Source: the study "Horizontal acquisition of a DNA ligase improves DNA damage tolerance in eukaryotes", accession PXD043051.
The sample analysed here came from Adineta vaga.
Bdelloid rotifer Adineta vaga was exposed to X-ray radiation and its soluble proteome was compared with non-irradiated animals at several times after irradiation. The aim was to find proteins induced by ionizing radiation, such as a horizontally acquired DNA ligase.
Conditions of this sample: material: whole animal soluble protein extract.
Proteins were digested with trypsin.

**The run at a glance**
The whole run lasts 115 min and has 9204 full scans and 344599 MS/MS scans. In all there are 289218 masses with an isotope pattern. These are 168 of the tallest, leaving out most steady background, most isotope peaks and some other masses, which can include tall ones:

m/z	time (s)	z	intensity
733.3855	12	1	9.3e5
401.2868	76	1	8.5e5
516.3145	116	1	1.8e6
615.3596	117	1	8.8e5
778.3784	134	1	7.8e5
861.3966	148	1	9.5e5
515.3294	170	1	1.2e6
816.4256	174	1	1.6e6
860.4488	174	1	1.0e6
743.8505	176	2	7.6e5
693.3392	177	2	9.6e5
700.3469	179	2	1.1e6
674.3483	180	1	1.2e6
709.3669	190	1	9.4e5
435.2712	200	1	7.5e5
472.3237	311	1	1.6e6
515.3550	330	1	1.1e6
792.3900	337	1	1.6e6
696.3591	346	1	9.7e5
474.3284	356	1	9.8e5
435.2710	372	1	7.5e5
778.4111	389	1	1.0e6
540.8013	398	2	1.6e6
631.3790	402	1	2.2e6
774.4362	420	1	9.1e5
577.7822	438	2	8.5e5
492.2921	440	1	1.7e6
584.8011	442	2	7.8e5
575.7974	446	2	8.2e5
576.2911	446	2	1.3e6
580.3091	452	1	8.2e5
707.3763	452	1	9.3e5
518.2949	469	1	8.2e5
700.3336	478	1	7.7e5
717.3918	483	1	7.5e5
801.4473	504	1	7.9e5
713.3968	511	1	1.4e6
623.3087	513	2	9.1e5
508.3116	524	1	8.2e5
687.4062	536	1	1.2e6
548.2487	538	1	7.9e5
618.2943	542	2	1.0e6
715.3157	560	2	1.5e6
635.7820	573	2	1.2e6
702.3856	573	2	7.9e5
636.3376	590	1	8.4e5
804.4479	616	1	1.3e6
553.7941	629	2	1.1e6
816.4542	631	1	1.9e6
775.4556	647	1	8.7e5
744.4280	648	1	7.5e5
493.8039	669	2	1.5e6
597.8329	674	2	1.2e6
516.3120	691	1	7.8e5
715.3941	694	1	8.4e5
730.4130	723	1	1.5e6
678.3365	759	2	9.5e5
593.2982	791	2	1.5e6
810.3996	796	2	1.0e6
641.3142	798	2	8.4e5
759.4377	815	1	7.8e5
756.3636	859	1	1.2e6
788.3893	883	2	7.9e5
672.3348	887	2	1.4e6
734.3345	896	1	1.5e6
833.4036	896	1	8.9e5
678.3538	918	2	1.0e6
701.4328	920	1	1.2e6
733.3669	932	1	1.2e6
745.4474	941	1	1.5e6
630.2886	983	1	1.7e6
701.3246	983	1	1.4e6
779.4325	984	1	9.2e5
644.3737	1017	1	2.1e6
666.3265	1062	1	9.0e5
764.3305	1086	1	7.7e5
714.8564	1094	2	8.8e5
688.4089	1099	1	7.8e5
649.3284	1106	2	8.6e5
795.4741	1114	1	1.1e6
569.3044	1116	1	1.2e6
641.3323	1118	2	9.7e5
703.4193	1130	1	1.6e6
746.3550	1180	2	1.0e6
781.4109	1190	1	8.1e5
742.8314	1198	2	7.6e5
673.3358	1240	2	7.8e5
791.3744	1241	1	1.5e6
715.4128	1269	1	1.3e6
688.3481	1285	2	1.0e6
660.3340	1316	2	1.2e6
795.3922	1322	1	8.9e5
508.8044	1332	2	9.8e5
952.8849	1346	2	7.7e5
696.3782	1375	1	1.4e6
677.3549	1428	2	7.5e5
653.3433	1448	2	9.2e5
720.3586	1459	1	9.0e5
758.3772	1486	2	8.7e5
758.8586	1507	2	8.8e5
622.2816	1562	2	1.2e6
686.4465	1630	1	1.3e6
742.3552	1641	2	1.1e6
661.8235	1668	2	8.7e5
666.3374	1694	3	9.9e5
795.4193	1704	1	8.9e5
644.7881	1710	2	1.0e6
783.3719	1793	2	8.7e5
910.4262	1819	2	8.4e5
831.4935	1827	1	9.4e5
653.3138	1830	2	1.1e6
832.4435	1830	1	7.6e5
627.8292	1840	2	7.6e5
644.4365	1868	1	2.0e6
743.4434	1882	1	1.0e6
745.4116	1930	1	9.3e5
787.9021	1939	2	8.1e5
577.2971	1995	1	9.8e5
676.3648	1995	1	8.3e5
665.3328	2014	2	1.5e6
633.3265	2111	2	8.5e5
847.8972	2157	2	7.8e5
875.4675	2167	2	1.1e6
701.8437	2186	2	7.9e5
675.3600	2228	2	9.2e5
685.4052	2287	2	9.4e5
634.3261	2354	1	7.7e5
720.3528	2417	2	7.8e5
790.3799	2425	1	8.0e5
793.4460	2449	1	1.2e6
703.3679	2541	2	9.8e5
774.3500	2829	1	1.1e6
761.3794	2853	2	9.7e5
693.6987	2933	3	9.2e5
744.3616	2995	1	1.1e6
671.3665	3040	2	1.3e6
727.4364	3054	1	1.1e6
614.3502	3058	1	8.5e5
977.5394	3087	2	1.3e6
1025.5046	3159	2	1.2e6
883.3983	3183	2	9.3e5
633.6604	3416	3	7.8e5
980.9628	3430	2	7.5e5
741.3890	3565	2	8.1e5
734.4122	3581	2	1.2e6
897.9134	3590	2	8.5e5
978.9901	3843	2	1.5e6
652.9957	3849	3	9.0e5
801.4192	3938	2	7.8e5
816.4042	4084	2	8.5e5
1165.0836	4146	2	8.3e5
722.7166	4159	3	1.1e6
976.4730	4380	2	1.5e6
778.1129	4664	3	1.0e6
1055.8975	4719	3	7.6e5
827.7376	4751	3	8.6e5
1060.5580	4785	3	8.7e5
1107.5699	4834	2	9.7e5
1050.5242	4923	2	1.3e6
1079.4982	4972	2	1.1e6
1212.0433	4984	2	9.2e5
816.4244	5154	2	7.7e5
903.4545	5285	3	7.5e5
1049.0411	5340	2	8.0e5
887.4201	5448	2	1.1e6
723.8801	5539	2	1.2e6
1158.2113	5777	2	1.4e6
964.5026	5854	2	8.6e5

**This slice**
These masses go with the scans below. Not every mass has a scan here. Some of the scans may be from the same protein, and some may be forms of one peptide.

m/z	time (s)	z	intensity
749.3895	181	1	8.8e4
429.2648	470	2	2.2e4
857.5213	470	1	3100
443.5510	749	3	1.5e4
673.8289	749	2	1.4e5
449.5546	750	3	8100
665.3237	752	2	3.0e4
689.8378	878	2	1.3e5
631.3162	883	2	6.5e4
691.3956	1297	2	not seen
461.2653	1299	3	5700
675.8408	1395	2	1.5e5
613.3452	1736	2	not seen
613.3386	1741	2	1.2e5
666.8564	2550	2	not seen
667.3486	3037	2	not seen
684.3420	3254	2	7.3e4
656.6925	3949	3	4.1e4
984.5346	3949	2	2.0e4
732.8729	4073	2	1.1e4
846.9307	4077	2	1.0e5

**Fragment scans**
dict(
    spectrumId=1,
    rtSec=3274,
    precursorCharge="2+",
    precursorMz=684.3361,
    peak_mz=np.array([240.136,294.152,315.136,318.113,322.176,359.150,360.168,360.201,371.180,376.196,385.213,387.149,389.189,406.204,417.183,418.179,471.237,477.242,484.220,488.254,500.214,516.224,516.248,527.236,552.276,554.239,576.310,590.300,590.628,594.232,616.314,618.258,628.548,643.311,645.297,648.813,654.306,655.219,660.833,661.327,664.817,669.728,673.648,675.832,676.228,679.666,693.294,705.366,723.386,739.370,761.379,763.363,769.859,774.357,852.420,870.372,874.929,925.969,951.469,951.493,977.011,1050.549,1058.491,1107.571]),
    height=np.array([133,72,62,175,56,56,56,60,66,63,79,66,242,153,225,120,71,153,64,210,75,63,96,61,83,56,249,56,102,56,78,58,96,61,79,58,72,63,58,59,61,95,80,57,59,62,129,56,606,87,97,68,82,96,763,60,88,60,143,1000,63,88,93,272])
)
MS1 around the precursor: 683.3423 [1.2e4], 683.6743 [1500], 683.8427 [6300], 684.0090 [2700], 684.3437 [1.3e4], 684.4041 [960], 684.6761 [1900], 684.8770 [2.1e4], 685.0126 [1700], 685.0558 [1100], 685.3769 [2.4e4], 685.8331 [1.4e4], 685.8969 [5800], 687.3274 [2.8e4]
ID: MEGVVEFVASGSR - very high, 99%
Fragment matches: 951.493 y9, 852.420 y8, 723.386 y7, 1107.571 y11, 576.310 y6, 417.183 b4, 488.254 a5, 318.113 b3, 406.204 y4, 477.242 y5, 516.248 b5, 774.357 b7-H2O, 1050.549 y10, 645.297 b6, 675.832 precursor-NH3 2+, 705.366 y7-H2O

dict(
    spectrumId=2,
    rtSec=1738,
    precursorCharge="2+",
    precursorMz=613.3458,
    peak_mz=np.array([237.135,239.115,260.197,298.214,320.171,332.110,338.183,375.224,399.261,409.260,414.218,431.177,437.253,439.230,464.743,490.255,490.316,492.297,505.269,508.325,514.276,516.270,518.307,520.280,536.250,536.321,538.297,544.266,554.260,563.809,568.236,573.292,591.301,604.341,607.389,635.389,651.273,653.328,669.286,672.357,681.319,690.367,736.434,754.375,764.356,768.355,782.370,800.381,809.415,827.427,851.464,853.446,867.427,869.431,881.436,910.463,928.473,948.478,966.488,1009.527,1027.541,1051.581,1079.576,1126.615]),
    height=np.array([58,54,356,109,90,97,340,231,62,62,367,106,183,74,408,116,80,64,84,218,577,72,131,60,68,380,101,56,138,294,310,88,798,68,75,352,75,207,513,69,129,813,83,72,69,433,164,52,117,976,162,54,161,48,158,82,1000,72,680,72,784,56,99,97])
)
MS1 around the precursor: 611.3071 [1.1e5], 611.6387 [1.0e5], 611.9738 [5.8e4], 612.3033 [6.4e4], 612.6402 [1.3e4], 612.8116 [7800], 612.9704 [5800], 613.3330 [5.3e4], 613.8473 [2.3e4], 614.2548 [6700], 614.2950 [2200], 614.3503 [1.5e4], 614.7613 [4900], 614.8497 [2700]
ID: VVVTHVTS(+27.99)DLK - high, 85%
Fragment matches: 928.473 y8, 827.427 y7, 690.367 y6, 591.301 y5, 1027.541 y9, 966.488 b9, 514.276 y9 2+, 464.743 y8 2+, 536.321 b5, 414.218 y7 2+, 260.197 y2, 635.389 b6, 338.183 int. VTH, 563.809 y10 2+, 375.224 y3, 508.325 a5, 437.253 int. VVTH, 851.464 b8, 518.307 b5-H2O, 809.415 y7-H2O, 490.255 y4, 298.214 b3, 431.177 int. VTS(+27.99)D, 1079.576 b10, 332.110 int. TS(+27.99)D, 1126.615 y10, 320.171 int. VTH-H2O, 573.292 y5-H2O, 505.269 y9-H2O 2+, 736.434 b7, 910.463 y8-H2O, 439.230 int. THVT, 1009.527 y9-H2O, 948.478 b9-H2O, 672.357 y6-H2O, 604.341 precursor-H2O 2+, 399.261 b4, 237.135 int. HV, 1051.581 a10, 239.115 int. TH

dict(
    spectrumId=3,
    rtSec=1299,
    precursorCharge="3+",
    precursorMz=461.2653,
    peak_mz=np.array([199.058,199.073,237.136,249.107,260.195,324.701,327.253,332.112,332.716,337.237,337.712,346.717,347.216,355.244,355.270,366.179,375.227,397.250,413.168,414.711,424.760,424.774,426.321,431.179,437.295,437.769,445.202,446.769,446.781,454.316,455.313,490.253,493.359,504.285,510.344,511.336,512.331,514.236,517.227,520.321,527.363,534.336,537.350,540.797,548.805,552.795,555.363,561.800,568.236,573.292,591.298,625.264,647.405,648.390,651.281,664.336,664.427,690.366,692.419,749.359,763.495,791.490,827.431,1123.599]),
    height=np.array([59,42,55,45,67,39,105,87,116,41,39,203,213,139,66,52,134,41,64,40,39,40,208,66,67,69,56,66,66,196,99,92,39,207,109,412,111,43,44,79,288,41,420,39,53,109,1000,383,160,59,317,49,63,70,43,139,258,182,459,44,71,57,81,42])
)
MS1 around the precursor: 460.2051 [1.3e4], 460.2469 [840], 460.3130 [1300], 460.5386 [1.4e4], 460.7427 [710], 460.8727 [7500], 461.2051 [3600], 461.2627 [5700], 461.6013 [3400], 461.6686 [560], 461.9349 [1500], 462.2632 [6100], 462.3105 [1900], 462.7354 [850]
Compared with scan 2, this peptide measures about 156.10 Da heavier. Recurring here: scan 2's y2, y3, y4, y5, y6 and y7. Shifted by that mass: scan 2's b3 to 454.316 (b4 here), b4 to 555.363 (b5 here), b5 to 692.419 (b6 here), b6 to 791.490 (b7 here).
ID: RVVVTHVTS(+27.99)DLK - high, 90%
Fragment matches: 555.363 b5, 692.419 b6, 537.350 b5-H2O, 561.800 b10 2+, 591.298 y5, 527.363 a5, 664.427 a6, 426.321 a4, 504.285 b9 2+, 346.717 b6 2+, 454.316 b4, 690.366 y6, 355.244 b3, 375.227 y3, 552.795 b10-H2O 2+, 327.253 a3, 490.253 y4, 332.112 int. TS(+27.99)D, 827.431 y7, 763.495 a7, 437.769 b8-H2O 2+, 260.195 y2, 437.295 b4-NH3, 431.179 int. VTS(+27.99)D, 446.769 b8 2+, 573.292 y5-H2O, 791.490 b7, 237.136 int. HV, 337.237 b3-H2O, 337.712 b6-H2O 2+

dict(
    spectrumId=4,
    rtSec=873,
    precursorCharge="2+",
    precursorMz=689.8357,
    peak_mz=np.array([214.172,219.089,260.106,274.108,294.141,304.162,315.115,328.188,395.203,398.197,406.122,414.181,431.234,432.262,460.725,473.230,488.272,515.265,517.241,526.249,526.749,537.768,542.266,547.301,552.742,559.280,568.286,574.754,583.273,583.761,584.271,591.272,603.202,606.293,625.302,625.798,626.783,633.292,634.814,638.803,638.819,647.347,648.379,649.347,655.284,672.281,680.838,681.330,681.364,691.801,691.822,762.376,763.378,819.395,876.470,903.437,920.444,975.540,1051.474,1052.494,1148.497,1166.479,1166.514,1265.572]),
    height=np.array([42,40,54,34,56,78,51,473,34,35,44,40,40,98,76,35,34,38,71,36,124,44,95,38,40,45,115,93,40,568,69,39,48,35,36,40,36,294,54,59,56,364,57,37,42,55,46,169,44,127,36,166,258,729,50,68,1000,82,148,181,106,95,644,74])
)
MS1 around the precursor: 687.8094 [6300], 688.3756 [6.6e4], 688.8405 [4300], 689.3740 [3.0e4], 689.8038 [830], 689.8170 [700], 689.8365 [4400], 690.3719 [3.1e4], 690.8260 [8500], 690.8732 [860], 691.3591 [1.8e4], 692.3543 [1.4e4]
ID: IVDMTGDSNK(+14.02)ER - low, 55%; else IVDMTGDSNKE(+14.02)R - very low, 15%
Same sequence; the site is what is uncertain.
Fragment matches, assuming the first: 920.444 y8, 819.395 y7, 1166.514 y10, 583.761 y10 2+, 328.188 b3, 647.347 y5, 633.292 y11 2+, 681.330 precursor-NH3 2+, 762.376 y6, 1051.474 y9, 1148.497 y10-H2O, 542.266 b5-H2O, 574.754 y10-H2O 2+, 304.162 y2, 460.725 y8 2+, 1265.572 y11, 517.241 y9-H2O 2+, 680.838 precursor-H2O 2+, 526.249 y9 2+

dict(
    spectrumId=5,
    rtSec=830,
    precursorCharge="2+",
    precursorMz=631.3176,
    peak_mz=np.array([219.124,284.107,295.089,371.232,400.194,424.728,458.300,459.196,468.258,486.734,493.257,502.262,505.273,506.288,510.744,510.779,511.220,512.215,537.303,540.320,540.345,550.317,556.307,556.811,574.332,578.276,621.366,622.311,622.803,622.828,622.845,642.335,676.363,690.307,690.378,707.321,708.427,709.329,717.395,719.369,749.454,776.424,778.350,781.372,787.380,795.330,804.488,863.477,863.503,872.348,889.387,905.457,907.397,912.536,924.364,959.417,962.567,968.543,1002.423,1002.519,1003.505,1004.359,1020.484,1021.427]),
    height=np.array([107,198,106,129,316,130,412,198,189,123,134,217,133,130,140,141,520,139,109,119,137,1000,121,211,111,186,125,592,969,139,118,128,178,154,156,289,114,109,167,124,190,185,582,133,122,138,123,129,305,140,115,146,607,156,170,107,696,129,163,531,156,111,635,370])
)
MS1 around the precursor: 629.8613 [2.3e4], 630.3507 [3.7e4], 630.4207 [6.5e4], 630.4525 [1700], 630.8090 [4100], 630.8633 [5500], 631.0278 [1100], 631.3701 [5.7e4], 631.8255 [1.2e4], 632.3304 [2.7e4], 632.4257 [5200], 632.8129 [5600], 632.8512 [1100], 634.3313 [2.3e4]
ID: QLLEAEDKC(+57.02)R - low, 45%; else QLIEAEDKC(+57.02)R - low, 45%
Leucine and isoleucine cannot be told apart here.
Fragment matches, assuming the first: 622.803 precursor-NH3 2+, 1020.484 y8, 907.397 y7, 622.311 precursor-H2O 2+, 778.350 y6, 707.321 y5, 578.276 y4, 510.744 y8 2+, 781.372 b7-H2O, 889.387 y7-H2O, 537.303 b5-H2O
Likely co-fragmented peptide: YHVNKYPTLK, charge 2, m/z 631.85; its peaks: 458.300 y4, 621.366 y5, 642.335 b5, 749.454 y6, 863.503 y7, 962.567 y8, 1003.505 b8

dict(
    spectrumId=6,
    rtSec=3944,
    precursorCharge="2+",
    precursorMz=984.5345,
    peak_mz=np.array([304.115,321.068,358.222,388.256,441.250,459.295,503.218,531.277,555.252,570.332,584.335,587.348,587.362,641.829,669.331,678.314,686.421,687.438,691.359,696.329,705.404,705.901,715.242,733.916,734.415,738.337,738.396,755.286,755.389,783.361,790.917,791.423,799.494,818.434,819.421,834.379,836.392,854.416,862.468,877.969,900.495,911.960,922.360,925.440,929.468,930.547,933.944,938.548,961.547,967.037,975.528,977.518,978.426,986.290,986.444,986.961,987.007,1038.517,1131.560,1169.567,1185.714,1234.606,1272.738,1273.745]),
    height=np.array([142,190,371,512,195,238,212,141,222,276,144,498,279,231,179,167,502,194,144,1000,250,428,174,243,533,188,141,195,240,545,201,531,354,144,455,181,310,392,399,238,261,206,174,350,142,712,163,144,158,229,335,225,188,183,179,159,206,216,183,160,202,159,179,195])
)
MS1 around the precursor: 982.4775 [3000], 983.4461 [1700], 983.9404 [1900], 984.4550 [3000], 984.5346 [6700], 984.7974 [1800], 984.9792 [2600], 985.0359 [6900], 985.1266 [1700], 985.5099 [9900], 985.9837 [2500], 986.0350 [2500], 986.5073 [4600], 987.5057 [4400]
ID: unknown

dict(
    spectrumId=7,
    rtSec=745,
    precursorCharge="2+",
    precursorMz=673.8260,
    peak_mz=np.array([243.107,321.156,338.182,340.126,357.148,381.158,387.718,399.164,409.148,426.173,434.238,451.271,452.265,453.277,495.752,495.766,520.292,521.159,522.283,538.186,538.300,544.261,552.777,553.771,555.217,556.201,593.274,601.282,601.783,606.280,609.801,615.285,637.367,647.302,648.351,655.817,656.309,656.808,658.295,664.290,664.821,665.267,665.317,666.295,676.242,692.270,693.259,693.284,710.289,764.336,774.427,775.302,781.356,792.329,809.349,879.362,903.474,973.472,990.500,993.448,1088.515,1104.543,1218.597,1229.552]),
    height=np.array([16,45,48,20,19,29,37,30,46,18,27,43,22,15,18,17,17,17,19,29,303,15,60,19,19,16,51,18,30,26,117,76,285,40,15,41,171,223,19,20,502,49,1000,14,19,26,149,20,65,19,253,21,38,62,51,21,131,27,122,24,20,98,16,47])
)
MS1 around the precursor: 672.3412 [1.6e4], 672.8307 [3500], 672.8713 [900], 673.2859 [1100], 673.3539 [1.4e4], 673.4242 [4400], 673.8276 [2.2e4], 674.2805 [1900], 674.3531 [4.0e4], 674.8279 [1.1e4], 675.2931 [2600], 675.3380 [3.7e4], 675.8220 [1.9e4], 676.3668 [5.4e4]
ID: QNNSEHVSLYR - very high, 99%
Fragment matches: 665.317 precursor-NH3 2+, 664.821 precursor-H2O 2+, 538.300 y4, 637.367 y5, 774.427 y6, 693.259 b6-NH3, 903.474 y7, 990.500 y8, 609.801 y10 2+, 1104.543 y9, 710.289 b6, 792.329 b7-NH3, 552.777 y9 2+, 809.349 b7, 338.182 y2, 321.156 y2-NH3, 451.271 y3, 781.356 a7, 387.718 y6 2+, 973.472 y8-NH3, 434.238 y3-NH3, 692.270 b6-H2O, 879.362 b8-NH3, 340.126 b3-NH3, 555.217 b5-H2O, 357.148 b3, 426.173 b4-H2O, 495.752 y8 2+, 601.282 y10-NH3 2+, 520.292 y4-H2O, 243.107 b2, 1218.597 y10, 556.201 b5-NH3, 544.261 y9-NH3 2+

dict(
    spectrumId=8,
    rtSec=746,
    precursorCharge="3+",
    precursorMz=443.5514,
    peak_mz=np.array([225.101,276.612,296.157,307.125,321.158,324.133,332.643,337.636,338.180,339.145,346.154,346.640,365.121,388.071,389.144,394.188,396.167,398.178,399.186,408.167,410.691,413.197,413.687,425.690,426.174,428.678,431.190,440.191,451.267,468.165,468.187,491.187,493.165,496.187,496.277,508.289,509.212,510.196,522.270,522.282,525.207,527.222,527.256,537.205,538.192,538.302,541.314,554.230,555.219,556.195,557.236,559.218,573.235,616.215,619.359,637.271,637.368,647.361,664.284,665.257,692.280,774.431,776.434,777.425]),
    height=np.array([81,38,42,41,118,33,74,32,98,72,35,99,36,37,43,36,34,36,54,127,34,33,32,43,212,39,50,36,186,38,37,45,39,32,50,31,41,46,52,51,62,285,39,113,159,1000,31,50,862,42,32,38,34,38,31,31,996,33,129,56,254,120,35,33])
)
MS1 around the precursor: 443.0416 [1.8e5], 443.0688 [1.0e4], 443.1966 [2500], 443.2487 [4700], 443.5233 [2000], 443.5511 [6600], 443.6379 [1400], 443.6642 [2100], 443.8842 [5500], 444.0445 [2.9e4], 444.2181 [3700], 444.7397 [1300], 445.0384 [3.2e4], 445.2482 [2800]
ID: QNNS(-18.01)EHVSLYR - low, 50%; else QNNSE(-18.01)HVSLYR - very low, 35%
Same sequence; the site is what is uncertain.
Fragment matches, assuming the first: 538.302 y4, 637.368 y5, 555.219 b5, 527.222 a5, 692.280 b6, 426.174 b4, 451.267 y3, 538.192 b5-NH3, 664.284 a6, 408.167 b4-H2O, 774.431 y6, 321.158 y2-NH3, 537.205 b5-H2O, 346.640 b6 2+, 338.180 y2, 225.101 b2-H2O, 339.145 b3-H2O, 398.178 a4, 396.167 b7 2+, 337.636 b6-H2O 2+, 619.359 y5-H2O

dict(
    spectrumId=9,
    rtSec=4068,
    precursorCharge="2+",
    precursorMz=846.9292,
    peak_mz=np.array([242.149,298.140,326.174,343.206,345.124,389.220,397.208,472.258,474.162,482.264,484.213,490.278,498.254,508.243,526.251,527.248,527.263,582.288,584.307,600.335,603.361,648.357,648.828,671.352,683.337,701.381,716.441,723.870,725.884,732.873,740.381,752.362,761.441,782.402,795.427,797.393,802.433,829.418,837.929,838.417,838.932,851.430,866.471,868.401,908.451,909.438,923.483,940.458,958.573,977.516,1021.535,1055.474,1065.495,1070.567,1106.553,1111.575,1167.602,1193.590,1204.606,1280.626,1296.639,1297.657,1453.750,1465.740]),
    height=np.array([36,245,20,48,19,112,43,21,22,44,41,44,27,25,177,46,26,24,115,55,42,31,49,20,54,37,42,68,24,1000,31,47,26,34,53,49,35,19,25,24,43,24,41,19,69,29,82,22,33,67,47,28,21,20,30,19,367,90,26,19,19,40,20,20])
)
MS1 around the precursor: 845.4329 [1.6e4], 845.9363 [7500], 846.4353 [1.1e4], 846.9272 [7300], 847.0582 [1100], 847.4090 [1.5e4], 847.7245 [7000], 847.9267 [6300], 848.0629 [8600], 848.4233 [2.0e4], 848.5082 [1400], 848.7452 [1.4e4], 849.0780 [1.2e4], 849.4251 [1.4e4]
ID: VEPAEPFGAEALTFSK - very high, 99%
Fragment matches: 732.873 y14 2+, 1167.602 y11, 298.140 int. EPA, 526.251 b5, 584.307 y11 2+, 1193.590 b12-H2O, 923.483 y9, 723.870 y14-H2O 2+, 795.427 y7, 648.828 y12 2+, 797.393 y15 2+, 752.362 b7-H2O, 482.264 y4, 397.208 b4, 866.471 y8, 498.254 a5, 527.263 y10-NH3 2+, 837.929 precursor-H2O 2+, 508.243 b5-H2O, 838.417 precursor-NH3 2+, 1070.567 y10, 326.174 b3, 1296.639 y12

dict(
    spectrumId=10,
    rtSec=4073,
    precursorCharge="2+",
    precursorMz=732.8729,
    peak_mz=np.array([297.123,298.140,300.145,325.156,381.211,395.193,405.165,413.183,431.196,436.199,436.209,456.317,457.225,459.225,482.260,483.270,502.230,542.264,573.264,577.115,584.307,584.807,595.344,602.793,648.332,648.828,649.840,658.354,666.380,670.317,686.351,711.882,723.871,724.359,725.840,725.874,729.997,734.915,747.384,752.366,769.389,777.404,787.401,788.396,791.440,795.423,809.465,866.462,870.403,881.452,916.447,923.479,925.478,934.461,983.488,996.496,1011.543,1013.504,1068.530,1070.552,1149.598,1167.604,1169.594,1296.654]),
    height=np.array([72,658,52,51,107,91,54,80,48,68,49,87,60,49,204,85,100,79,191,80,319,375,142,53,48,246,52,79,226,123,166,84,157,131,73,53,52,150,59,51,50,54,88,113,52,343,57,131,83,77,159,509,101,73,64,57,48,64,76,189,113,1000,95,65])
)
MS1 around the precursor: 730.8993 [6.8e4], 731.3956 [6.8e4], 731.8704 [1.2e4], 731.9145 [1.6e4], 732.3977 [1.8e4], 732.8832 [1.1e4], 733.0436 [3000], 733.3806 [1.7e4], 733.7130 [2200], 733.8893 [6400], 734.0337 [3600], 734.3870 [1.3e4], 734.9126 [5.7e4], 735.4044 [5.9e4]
Relative to scan 9, this peptide measures about 228.11 Da lighter. Recurring here: scan 9's y7, y8, y9, y10, y11, y11 2+, y12 and y12 2+. Shifted by that mass: scan 9's b5 to 298.140 (b3 here).
ID: PAEPFGAEALTFSK - very high, 99%
Fragment matches: 1167.604 y11, 298.140 b3, 923.479 y9, 584.807 y11 2+ isotope, 795.423 y7, 584.307 y11 2+, 648.828 y12 2+, 666.380 y6, 482.260 y4, 573.264 int. PFGAEA, 1070.552 y10, 723.871 precursor-H2O 2+, 595.344 y5, 866.462 y8, 724.359 precursor-NH3 2+, 670.317 b7, 1149.598 y11-H2O, 381.211 y3, 502.230 int. PFGAE, 395.193 b4, 870.403 b9, 542.264 b5, 1296.654 y12, 983.488 b10, 777.404 y7-H2O, 431.196 int. EPFG

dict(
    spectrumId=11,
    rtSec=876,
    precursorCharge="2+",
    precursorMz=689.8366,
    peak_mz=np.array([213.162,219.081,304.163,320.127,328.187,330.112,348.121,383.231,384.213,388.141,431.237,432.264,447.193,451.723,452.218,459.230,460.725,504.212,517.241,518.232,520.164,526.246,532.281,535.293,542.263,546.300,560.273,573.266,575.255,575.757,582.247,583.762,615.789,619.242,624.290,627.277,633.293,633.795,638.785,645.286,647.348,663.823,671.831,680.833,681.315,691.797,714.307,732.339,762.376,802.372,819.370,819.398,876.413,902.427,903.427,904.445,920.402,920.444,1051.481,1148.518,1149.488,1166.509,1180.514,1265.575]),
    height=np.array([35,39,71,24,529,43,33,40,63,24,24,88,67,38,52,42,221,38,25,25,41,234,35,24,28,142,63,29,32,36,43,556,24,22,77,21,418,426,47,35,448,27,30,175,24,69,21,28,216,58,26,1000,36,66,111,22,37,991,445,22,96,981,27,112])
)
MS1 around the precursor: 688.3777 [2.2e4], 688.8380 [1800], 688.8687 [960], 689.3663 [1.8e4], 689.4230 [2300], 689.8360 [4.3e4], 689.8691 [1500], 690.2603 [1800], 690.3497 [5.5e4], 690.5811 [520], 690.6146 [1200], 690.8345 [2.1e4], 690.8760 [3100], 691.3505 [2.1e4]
ID: no peptide assigned

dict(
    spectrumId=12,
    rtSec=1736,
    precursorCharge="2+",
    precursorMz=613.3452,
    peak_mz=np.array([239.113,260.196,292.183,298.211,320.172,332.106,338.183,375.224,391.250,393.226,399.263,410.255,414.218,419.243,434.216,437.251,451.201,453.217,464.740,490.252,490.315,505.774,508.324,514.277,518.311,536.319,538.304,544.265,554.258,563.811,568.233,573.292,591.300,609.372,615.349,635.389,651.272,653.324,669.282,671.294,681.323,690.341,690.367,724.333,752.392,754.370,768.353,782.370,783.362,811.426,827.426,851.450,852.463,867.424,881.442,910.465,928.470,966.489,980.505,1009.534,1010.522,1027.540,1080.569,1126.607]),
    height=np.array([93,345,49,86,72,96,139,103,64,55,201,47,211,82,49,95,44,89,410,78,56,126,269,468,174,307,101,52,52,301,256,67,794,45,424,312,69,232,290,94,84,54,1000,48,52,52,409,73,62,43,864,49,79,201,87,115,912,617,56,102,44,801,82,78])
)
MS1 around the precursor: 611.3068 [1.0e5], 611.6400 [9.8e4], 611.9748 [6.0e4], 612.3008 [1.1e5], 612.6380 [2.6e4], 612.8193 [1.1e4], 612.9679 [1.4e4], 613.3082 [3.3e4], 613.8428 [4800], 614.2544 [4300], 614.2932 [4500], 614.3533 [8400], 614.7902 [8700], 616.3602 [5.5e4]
Same precursor as scan 2 and at about the same time. Shared peaks include that scan's y7, y7 2+, y8, y8 2+, y9, y9 2+, y10 and y10 2+.
ID: VVVTHVTS(+27.99)DLK - moderate, 80%; else VVVTHVT(+27.99)SDLK - very low, 5%
Same sequence; the site is what is uncertain.
Fragment matches, assuming the first: 690.367 y6, 928.470 y8, 827.426 y7, 1027.540 y9, 591.300 y5, 966.489 b9, 514.277 y9 2+, 464.740 y8 2+, 260.196 y2, 635.389 b6, 536.319 b5, 563.811 y10 2+, 508.324 a5, 414.218 y7 2+, 399.263 b4, 518.311 b5-H2O, 338.183 int. VTH, 910.465 y8-H2O, 375.224 y3, 1009.534 y9-H2O, 332.106 int. TS(+27.99)D, 437.251 int. VVTH, 239.113 int. TH, 298.211 b3, 490.252 y4, 1126.607 y10, 320.172 int. VTH-H2O, 573.292 y5-H2O, 851.450 b8, 1010.522 y9-NH3

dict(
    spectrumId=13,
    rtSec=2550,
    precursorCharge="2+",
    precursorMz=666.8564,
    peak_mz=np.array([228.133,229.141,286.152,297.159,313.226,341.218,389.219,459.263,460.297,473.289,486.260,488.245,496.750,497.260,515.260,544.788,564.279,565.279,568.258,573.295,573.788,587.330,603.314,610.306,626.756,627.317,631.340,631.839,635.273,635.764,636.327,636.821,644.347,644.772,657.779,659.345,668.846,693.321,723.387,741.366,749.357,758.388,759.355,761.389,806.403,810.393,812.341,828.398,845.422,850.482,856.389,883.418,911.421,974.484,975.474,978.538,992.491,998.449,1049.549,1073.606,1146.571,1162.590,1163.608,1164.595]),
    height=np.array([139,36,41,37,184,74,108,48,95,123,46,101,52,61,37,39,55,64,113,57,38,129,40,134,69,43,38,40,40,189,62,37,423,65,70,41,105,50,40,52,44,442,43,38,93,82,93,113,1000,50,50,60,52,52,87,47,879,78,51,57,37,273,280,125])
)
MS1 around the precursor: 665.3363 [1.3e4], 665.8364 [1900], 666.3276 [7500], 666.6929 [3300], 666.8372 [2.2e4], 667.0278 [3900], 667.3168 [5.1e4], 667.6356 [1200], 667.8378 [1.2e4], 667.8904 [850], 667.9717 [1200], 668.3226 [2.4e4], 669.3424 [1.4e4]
ID: AVGLFSNGNGLQR - very high, 99%
Fragment matches: 845.422 y8, 992.491 y9, 758.388 y7, 644.347 y6, 1162.590 y11, 313.226 a4, 228.133 b3, 587.330 y5, 473.289 y4, 828.398 y8-NH3, 488.245 y9-NH3 2+, 975.474 y9-NH3, 341.218 b4, 573.295 y11-NH3 2+, 496.750 y9 2+, 741.366 y7-NH3, 974.484 y9-H2O, 627.317 y6-NH3, 286.152 y2-NH3, 631.839 y12 2+ isotope, 544.788 y10-NH3 2+, 631.340 y12 2+

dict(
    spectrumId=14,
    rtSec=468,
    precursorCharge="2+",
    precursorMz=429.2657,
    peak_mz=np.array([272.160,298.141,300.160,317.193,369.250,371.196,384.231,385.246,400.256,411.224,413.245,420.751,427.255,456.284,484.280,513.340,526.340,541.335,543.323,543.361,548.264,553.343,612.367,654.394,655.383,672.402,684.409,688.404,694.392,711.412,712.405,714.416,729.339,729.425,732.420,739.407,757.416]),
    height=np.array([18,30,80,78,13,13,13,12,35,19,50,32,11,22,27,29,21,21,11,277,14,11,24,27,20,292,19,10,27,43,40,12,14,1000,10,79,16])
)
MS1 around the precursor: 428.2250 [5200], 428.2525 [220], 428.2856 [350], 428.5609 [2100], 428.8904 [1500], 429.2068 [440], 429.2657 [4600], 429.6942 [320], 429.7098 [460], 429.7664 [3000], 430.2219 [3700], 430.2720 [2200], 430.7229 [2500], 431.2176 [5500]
ID: KGELLAAR - high, 95%
Fragment matches: 729.425 y7, 672.402 y6, 543.361 y5, 317.193 y3, 711.412 y7-H2O, 712.405 y7-NH3, 420.751 precursor-NH3 2+, 298.141 b3-NH3, 513.340 a5, 654.394 y6-H2O, 612.367 b6, 526.340 y5-NH3, 541.335 b5, 655.383 y6-NH3, 411.224 b4-NH3, 369.250 int. LLAA, 427.255 int. ELLA

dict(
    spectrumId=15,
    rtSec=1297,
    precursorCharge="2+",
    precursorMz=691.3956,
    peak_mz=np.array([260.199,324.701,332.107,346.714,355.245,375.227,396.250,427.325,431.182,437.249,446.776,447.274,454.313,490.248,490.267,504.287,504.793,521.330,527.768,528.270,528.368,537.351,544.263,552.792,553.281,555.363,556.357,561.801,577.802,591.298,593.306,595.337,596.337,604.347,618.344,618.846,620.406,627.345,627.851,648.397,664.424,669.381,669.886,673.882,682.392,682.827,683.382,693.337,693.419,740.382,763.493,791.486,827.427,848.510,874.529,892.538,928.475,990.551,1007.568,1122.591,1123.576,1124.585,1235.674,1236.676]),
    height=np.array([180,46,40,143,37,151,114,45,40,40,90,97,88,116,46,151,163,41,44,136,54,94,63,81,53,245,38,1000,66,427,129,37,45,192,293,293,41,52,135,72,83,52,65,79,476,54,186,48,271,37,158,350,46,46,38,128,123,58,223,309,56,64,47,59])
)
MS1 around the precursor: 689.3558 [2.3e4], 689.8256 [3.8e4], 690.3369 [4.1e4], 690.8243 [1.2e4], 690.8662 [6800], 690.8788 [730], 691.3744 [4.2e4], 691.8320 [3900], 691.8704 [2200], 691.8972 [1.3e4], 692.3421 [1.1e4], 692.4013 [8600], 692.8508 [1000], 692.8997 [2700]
Same neutral mass as scan 3, in a different charge state and at about the same time. The peaks in common include that scan's b8 2+, b9 2+, b10 2+, y2, y3, y4, y5 and y7.
ID: RVVVTHVTS(+27.99)DLK - high, 90%
Fragment matches: 561.801 b10 2+, 682.392 precursor-H2O 2+, 591.298 y5, 791.486 b7, 1122.591 b10, 618.846 b11 2+ isotope, 618.344 b11 2+, 555.363 b5, 1007.568 b9, 604.347 y11-H2O 2+, 260.199 y2, 504.793 b9 2+ isotope, 763.493 a7, 504.287 b9 2+, 375.227 y3, 346.714 b6 2+, 892.538 b8, 928.475 y8, 490.248 y4, 396.250 b7 2+, 447.274 b8 2+ isotope, 537.351 b5-H2O, 446.776 b8 2+, 454.313 b4, 552.792 b10-H2O 2+, 1236.676 b11 isotope, 990.551 b9-NH3, 553.281 b10-NH3 2+, 1235.674 b11, 827.427 y7, 437.249 int. VVTH, 332.107 int. TS(+27.99)D, 874.529 b8-H2O, 355.245 b3

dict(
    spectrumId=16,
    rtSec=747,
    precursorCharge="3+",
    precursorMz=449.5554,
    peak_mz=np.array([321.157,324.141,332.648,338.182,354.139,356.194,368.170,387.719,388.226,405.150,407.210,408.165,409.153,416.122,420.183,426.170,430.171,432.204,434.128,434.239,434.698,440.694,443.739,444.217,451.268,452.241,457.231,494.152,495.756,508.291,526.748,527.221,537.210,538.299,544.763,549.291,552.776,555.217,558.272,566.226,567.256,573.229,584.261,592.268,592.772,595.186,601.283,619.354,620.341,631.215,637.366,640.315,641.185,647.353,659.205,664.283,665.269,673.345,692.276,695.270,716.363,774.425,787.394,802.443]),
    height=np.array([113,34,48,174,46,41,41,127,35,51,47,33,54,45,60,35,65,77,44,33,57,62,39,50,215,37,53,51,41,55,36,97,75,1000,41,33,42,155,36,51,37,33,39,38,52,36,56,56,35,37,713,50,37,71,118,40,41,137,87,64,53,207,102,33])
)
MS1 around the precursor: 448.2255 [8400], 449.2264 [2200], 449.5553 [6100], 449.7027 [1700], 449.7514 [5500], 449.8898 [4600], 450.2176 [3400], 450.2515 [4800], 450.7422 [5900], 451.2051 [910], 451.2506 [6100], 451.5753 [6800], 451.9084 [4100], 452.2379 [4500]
Same neutral mass as scan 7, at another charge and at about the same time. Recurring here: scan 7's y2, y3, y4, y5, y6, y6 2+, y8 2+ and y9 2+.
ID: QNNSEHVSLYR - very high, 99%
Fragment matches: 538.299 y4, 637.366 y5, 451.268 y3, 774.425 y6, 338.182 y2, 555.217 b5-H2O, 387.719 y6 2+, 321.157 y2-NH3, 692.276 b6-H2O, 601.283 y10-NH3 2+, 619.354 y5-H2O, 354.139 int. SEH, 552.776 y9 2+, 495.756 y8 2+, 452.241 y7 2+, 426.170 b4-H2O, 620.341 y5-NH3, 434.239 y3-NH3, 573.229 b5

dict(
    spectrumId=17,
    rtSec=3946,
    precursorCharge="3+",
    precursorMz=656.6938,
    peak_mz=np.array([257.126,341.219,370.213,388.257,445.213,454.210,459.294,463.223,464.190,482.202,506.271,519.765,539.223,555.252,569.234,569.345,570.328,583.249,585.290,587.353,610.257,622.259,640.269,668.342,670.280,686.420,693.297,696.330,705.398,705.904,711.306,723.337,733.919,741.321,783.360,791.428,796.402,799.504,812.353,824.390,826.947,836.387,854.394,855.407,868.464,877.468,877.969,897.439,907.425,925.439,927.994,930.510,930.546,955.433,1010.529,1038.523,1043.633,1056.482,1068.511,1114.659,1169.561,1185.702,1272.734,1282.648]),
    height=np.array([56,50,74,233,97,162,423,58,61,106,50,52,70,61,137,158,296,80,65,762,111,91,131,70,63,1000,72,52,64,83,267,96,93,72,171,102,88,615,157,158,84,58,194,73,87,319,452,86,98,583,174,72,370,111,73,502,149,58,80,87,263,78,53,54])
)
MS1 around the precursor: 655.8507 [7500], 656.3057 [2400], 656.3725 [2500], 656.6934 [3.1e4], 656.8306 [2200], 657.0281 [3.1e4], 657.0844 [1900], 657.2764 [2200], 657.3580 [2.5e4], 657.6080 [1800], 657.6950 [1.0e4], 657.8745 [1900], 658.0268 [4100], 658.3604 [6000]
ID: none found

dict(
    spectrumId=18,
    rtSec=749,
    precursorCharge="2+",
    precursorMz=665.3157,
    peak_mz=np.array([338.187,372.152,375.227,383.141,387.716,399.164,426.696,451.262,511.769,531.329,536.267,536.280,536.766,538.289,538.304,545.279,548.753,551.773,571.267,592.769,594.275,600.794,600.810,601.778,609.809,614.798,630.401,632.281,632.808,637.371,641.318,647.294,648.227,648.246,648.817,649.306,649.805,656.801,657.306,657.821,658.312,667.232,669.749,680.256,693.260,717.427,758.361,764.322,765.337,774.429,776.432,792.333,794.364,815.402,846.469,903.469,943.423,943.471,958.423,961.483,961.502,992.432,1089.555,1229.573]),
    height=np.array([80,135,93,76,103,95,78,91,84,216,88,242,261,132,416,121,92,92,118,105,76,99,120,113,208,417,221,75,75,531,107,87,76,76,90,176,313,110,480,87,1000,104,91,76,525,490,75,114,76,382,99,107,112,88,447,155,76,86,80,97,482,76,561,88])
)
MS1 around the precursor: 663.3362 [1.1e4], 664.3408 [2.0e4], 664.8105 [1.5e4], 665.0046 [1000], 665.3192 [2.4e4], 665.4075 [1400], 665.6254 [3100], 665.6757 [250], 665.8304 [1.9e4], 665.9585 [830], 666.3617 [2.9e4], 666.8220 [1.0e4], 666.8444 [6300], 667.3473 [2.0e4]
Against scan 7, this peptide measures about 17.02 Da lighter. Shared peaks include that scan's y2, y3, y4, y5, y6, y6 2+, y7 and y10 2+. Moved by the same mass: scan 7's b6 to 693.260, b7 to 792.333.
ID: (-17.03)-QNNSEHVSLYR - very high, 99%
Fragment matches: 637.371 y5, 693.260 b6, 538.304 y4, 774.429 y6, 609.809 y10 2+, 903.469 y7, 656.801 precursor-NH3 2+, 792.333 b7, 387.716 y6 2+, 600.794 y10-H2O 2+, 451.262 y3, 338.187 y2, 992.432 b9

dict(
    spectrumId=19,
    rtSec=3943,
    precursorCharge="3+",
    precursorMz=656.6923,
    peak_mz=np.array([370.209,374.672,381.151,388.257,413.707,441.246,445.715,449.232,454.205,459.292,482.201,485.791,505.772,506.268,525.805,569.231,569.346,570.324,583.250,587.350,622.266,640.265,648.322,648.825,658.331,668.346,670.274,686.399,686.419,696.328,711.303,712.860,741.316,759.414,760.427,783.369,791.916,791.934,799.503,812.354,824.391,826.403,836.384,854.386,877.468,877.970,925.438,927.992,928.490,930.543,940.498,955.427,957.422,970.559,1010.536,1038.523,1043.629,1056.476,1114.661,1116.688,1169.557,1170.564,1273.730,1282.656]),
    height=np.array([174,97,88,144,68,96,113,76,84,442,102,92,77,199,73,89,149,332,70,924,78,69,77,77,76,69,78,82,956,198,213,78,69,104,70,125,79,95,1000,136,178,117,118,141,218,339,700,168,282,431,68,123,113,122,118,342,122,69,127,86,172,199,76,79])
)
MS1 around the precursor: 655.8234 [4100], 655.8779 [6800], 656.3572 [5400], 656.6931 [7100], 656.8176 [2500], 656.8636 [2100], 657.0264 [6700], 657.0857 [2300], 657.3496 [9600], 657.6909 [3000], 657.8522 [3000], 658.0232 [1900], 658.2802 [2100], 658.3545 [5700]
ID: none found

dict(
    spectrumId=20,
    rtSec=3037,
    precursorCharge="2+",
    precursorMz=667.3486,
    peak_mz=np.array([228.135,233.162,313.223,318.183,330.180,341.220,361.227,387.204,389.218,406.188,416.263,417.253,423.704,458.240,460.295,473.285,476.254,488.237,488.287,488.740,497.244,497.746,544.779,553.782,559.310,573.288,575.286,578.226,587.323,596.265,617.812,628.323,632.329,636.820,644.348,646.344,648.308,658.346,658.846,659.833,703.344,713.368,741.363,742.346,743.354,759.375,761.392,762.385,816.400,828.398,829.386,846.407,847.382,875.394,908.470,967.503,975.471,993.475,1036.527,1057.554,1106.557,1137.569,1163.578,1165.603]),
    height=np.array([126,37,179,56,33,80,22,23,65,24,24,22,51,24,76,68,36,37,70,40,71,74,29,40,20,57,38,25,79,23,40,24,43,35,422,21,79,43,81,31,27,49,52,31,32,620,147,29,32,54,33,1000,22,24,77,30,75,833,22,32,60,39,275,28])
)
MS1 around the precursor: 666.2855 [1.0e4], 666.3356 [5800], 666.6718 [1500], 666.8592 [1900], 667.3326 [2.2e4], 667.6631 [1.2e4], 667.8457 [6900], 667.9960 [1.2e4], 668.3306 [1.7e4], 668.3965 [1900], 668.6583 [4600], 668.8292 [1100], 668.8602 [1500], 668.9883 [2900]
Against scan 13, this peptide measures about 0.98 Da heavier. The peaks in common include that scan's b3, b4, y4, y5 and y6. Moved by the same mass, divided by the ion's charge: that scan's y7 to 759.375, y8 to 846.407, y9 to 993.475, y9 2+ to 497.244, y11 to 1163.578.
ID: AVGLFSN(+0.98)GNGLQR - very high, 99%
Fragment matches: 846.407 y8, 993.475 y9, 759.375 y7, 644.348 y6, 1163.578 y11, 313.223 a4, 228.135 b3, 341.220 b4, 587.323 y5, 460.295 a5, 975.471 y9-H2O, 497.746 y9 2+ isotope, 497.244 y9 2+, 488.287 b5, 473.285 y4, 1106.557 y10, 573.288 y11-H2O 2+, 318.183 int. GLF, 828.398 y8-H2O, 423.704 y8 2+, 658.346 precursor-H2O 2+, 488.740 y9-H2O 2+ isotope, 553.782 y10 2+, 488.237 y9-H2O 2+, 829.386 y8-NH3, 742.346 y7-NH3, 544.779 y10-H2O 2+, 416.263 y3, 417.253 int. VGLF

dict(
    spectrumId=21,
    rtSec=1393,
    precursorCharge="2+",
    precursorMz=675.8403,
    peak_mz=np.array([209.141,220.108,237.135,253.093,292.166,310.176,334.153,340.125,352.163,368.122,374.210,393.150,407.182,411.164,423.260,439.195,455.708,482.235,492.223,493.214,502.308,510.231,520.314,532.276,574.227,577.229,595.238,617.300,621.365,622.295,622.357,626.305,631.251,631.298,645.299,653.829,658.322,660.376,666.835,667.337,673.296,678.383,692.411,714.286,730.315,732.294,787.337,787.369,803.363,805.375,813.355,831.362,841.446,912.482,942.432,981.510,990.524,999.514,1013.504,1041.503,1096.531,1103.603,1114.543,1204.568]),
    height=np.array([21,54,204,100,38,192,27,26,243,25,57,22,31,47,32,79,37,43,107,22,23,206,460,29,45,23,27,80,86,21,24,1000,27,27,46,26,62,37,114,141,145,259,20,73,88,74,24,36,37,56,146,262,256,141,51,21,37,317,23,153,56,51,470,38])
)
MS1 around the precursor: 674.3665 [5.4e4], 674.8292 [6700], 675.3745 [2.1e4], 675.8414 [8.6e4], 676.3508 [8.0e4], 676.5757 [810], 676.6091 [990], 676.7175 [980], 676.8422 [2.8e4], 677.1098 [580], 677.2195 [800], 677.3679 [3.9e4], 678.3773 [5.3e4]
ID: VHDSAYGTPLYK - very high, 99%
Fragment matches: 626.305 y11 2+, 1114.543 y10, 520.314 y4, 999.514 y9, 831.362 b8, 678.383 y6, 841.446 y7, 352.163 b3, 510.231 b5, 237.135 b2, 310.176 y2, 1041.503 b10, 813.355 b8-H2O, 673.296 b6, 667.337 precursor-H2O 2+ isotope, 912.482 y8, 666.835 precursor-H2O 2+, 492.223 b5-H2O, 253.093 int. HD, 730.315 b7, 621.365 y5, 617.300 y11-H2O 2+, 439.195 b4, 374.210 int. PLY, 1096.531 y10-H2O, 411.164 int. HDSA, 645.299 a6, 482.235 a5, 1204.568 b11, 292.166 y2-H2O, 660.376 y6-H2O, 455.708 b9-H2O 2+, 423.260 y3, 407.182 b8-H2O 2+, 334.153 b3-H2O, 340.125 int. HDS, 1013.504 a10, 209.141 a2, 981.510 y9-H2O

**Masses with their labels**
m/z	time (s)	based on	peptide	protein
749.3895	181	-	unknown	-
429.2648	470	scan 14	KGELLAAR	Micrococcal nuclease (A0A813PM67)
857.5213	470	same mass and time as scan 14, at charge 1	KGELLAAR	Micrococcal nuclease (A0A813PM67)
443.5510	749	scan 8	QNNS(-18.01)EHVSLYR (site uncertain)	Micrococcal nuclease (A0A813PM67)
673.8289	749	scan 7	QNNSEHVSLYR	Micrococcal nuclease (A0A813PM67)
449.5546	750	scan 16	QNNSEHVSLYR	Micrococcal nuclease (A0A813PM67)
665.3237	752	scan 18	(-17.03)-QNNSEHVSLYR	Micrococcal nuclease (A0A813PM67)
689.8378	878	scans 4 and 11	IVDMTGDSNK(+14.02)ER (uncertain)	Micrococcal nuclease (A0A813PM67), if the peptide is right
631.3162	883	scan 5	QLLEAEDKC(+57.02)R (I or L uncertain)	Micrococcal nuclease (A0A813PM67)
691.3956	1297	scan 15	RVVVTHVTS(+27.99)DLK	Micrococcal nuclease (A0A813PM67)
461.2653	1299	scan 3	RVVVTHVTS(+27.99)DLK	Micrococcal nuclease (A0A813PM67)
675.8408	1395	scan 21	VHDSAYGTPLYK	Micrococcal nuclease (A0A813PM67)
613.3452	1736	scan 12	VVVTHVTS(+27.99)DLK (site uncertain)	Micrococcal nuclease (A0A813PM67)
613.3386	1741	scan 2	VVVTHVTS(+27.99)DLK	Micrococcal nuclease (A0A813PM67)
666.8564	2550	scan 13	AVGLFSNGNGLQR	Micrococcal nuclease (A0A813PM67)
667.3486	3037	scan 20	AVGLFSN(+0.98)GNGLQR	Micrococcal nuclease (A0A813PM67)
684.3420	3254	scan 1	MEGVVEFVASGSR	Micrococcal nuclease (A0A813PM67)
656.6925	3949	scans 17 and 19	unknown	-
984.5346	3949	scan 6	unknown	-
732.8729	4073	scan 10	PAEPFGAEALTFSK	Micrococcal nuclease (A0A813PM67)
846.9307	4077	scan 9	VEPAEPFGAEALTFSK	Micrococcal nuclease (A0A813PM67)

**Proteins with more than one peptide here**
- Scans 1, 2, 3, 5, 7, 8, 9, 10, 12, 13, 14, 15, 16, 18, 20 and 21: 10 peptides of Micrococcal nuclease (EDS130_LOCUS2520, A0A813PM67, Adineta ricciae). These scans cover residues 513-525, 551-563, 602-617, 662-683, 733-744, 780-787 and 882-892 of its 963 residues. Scan 4 may belong here too.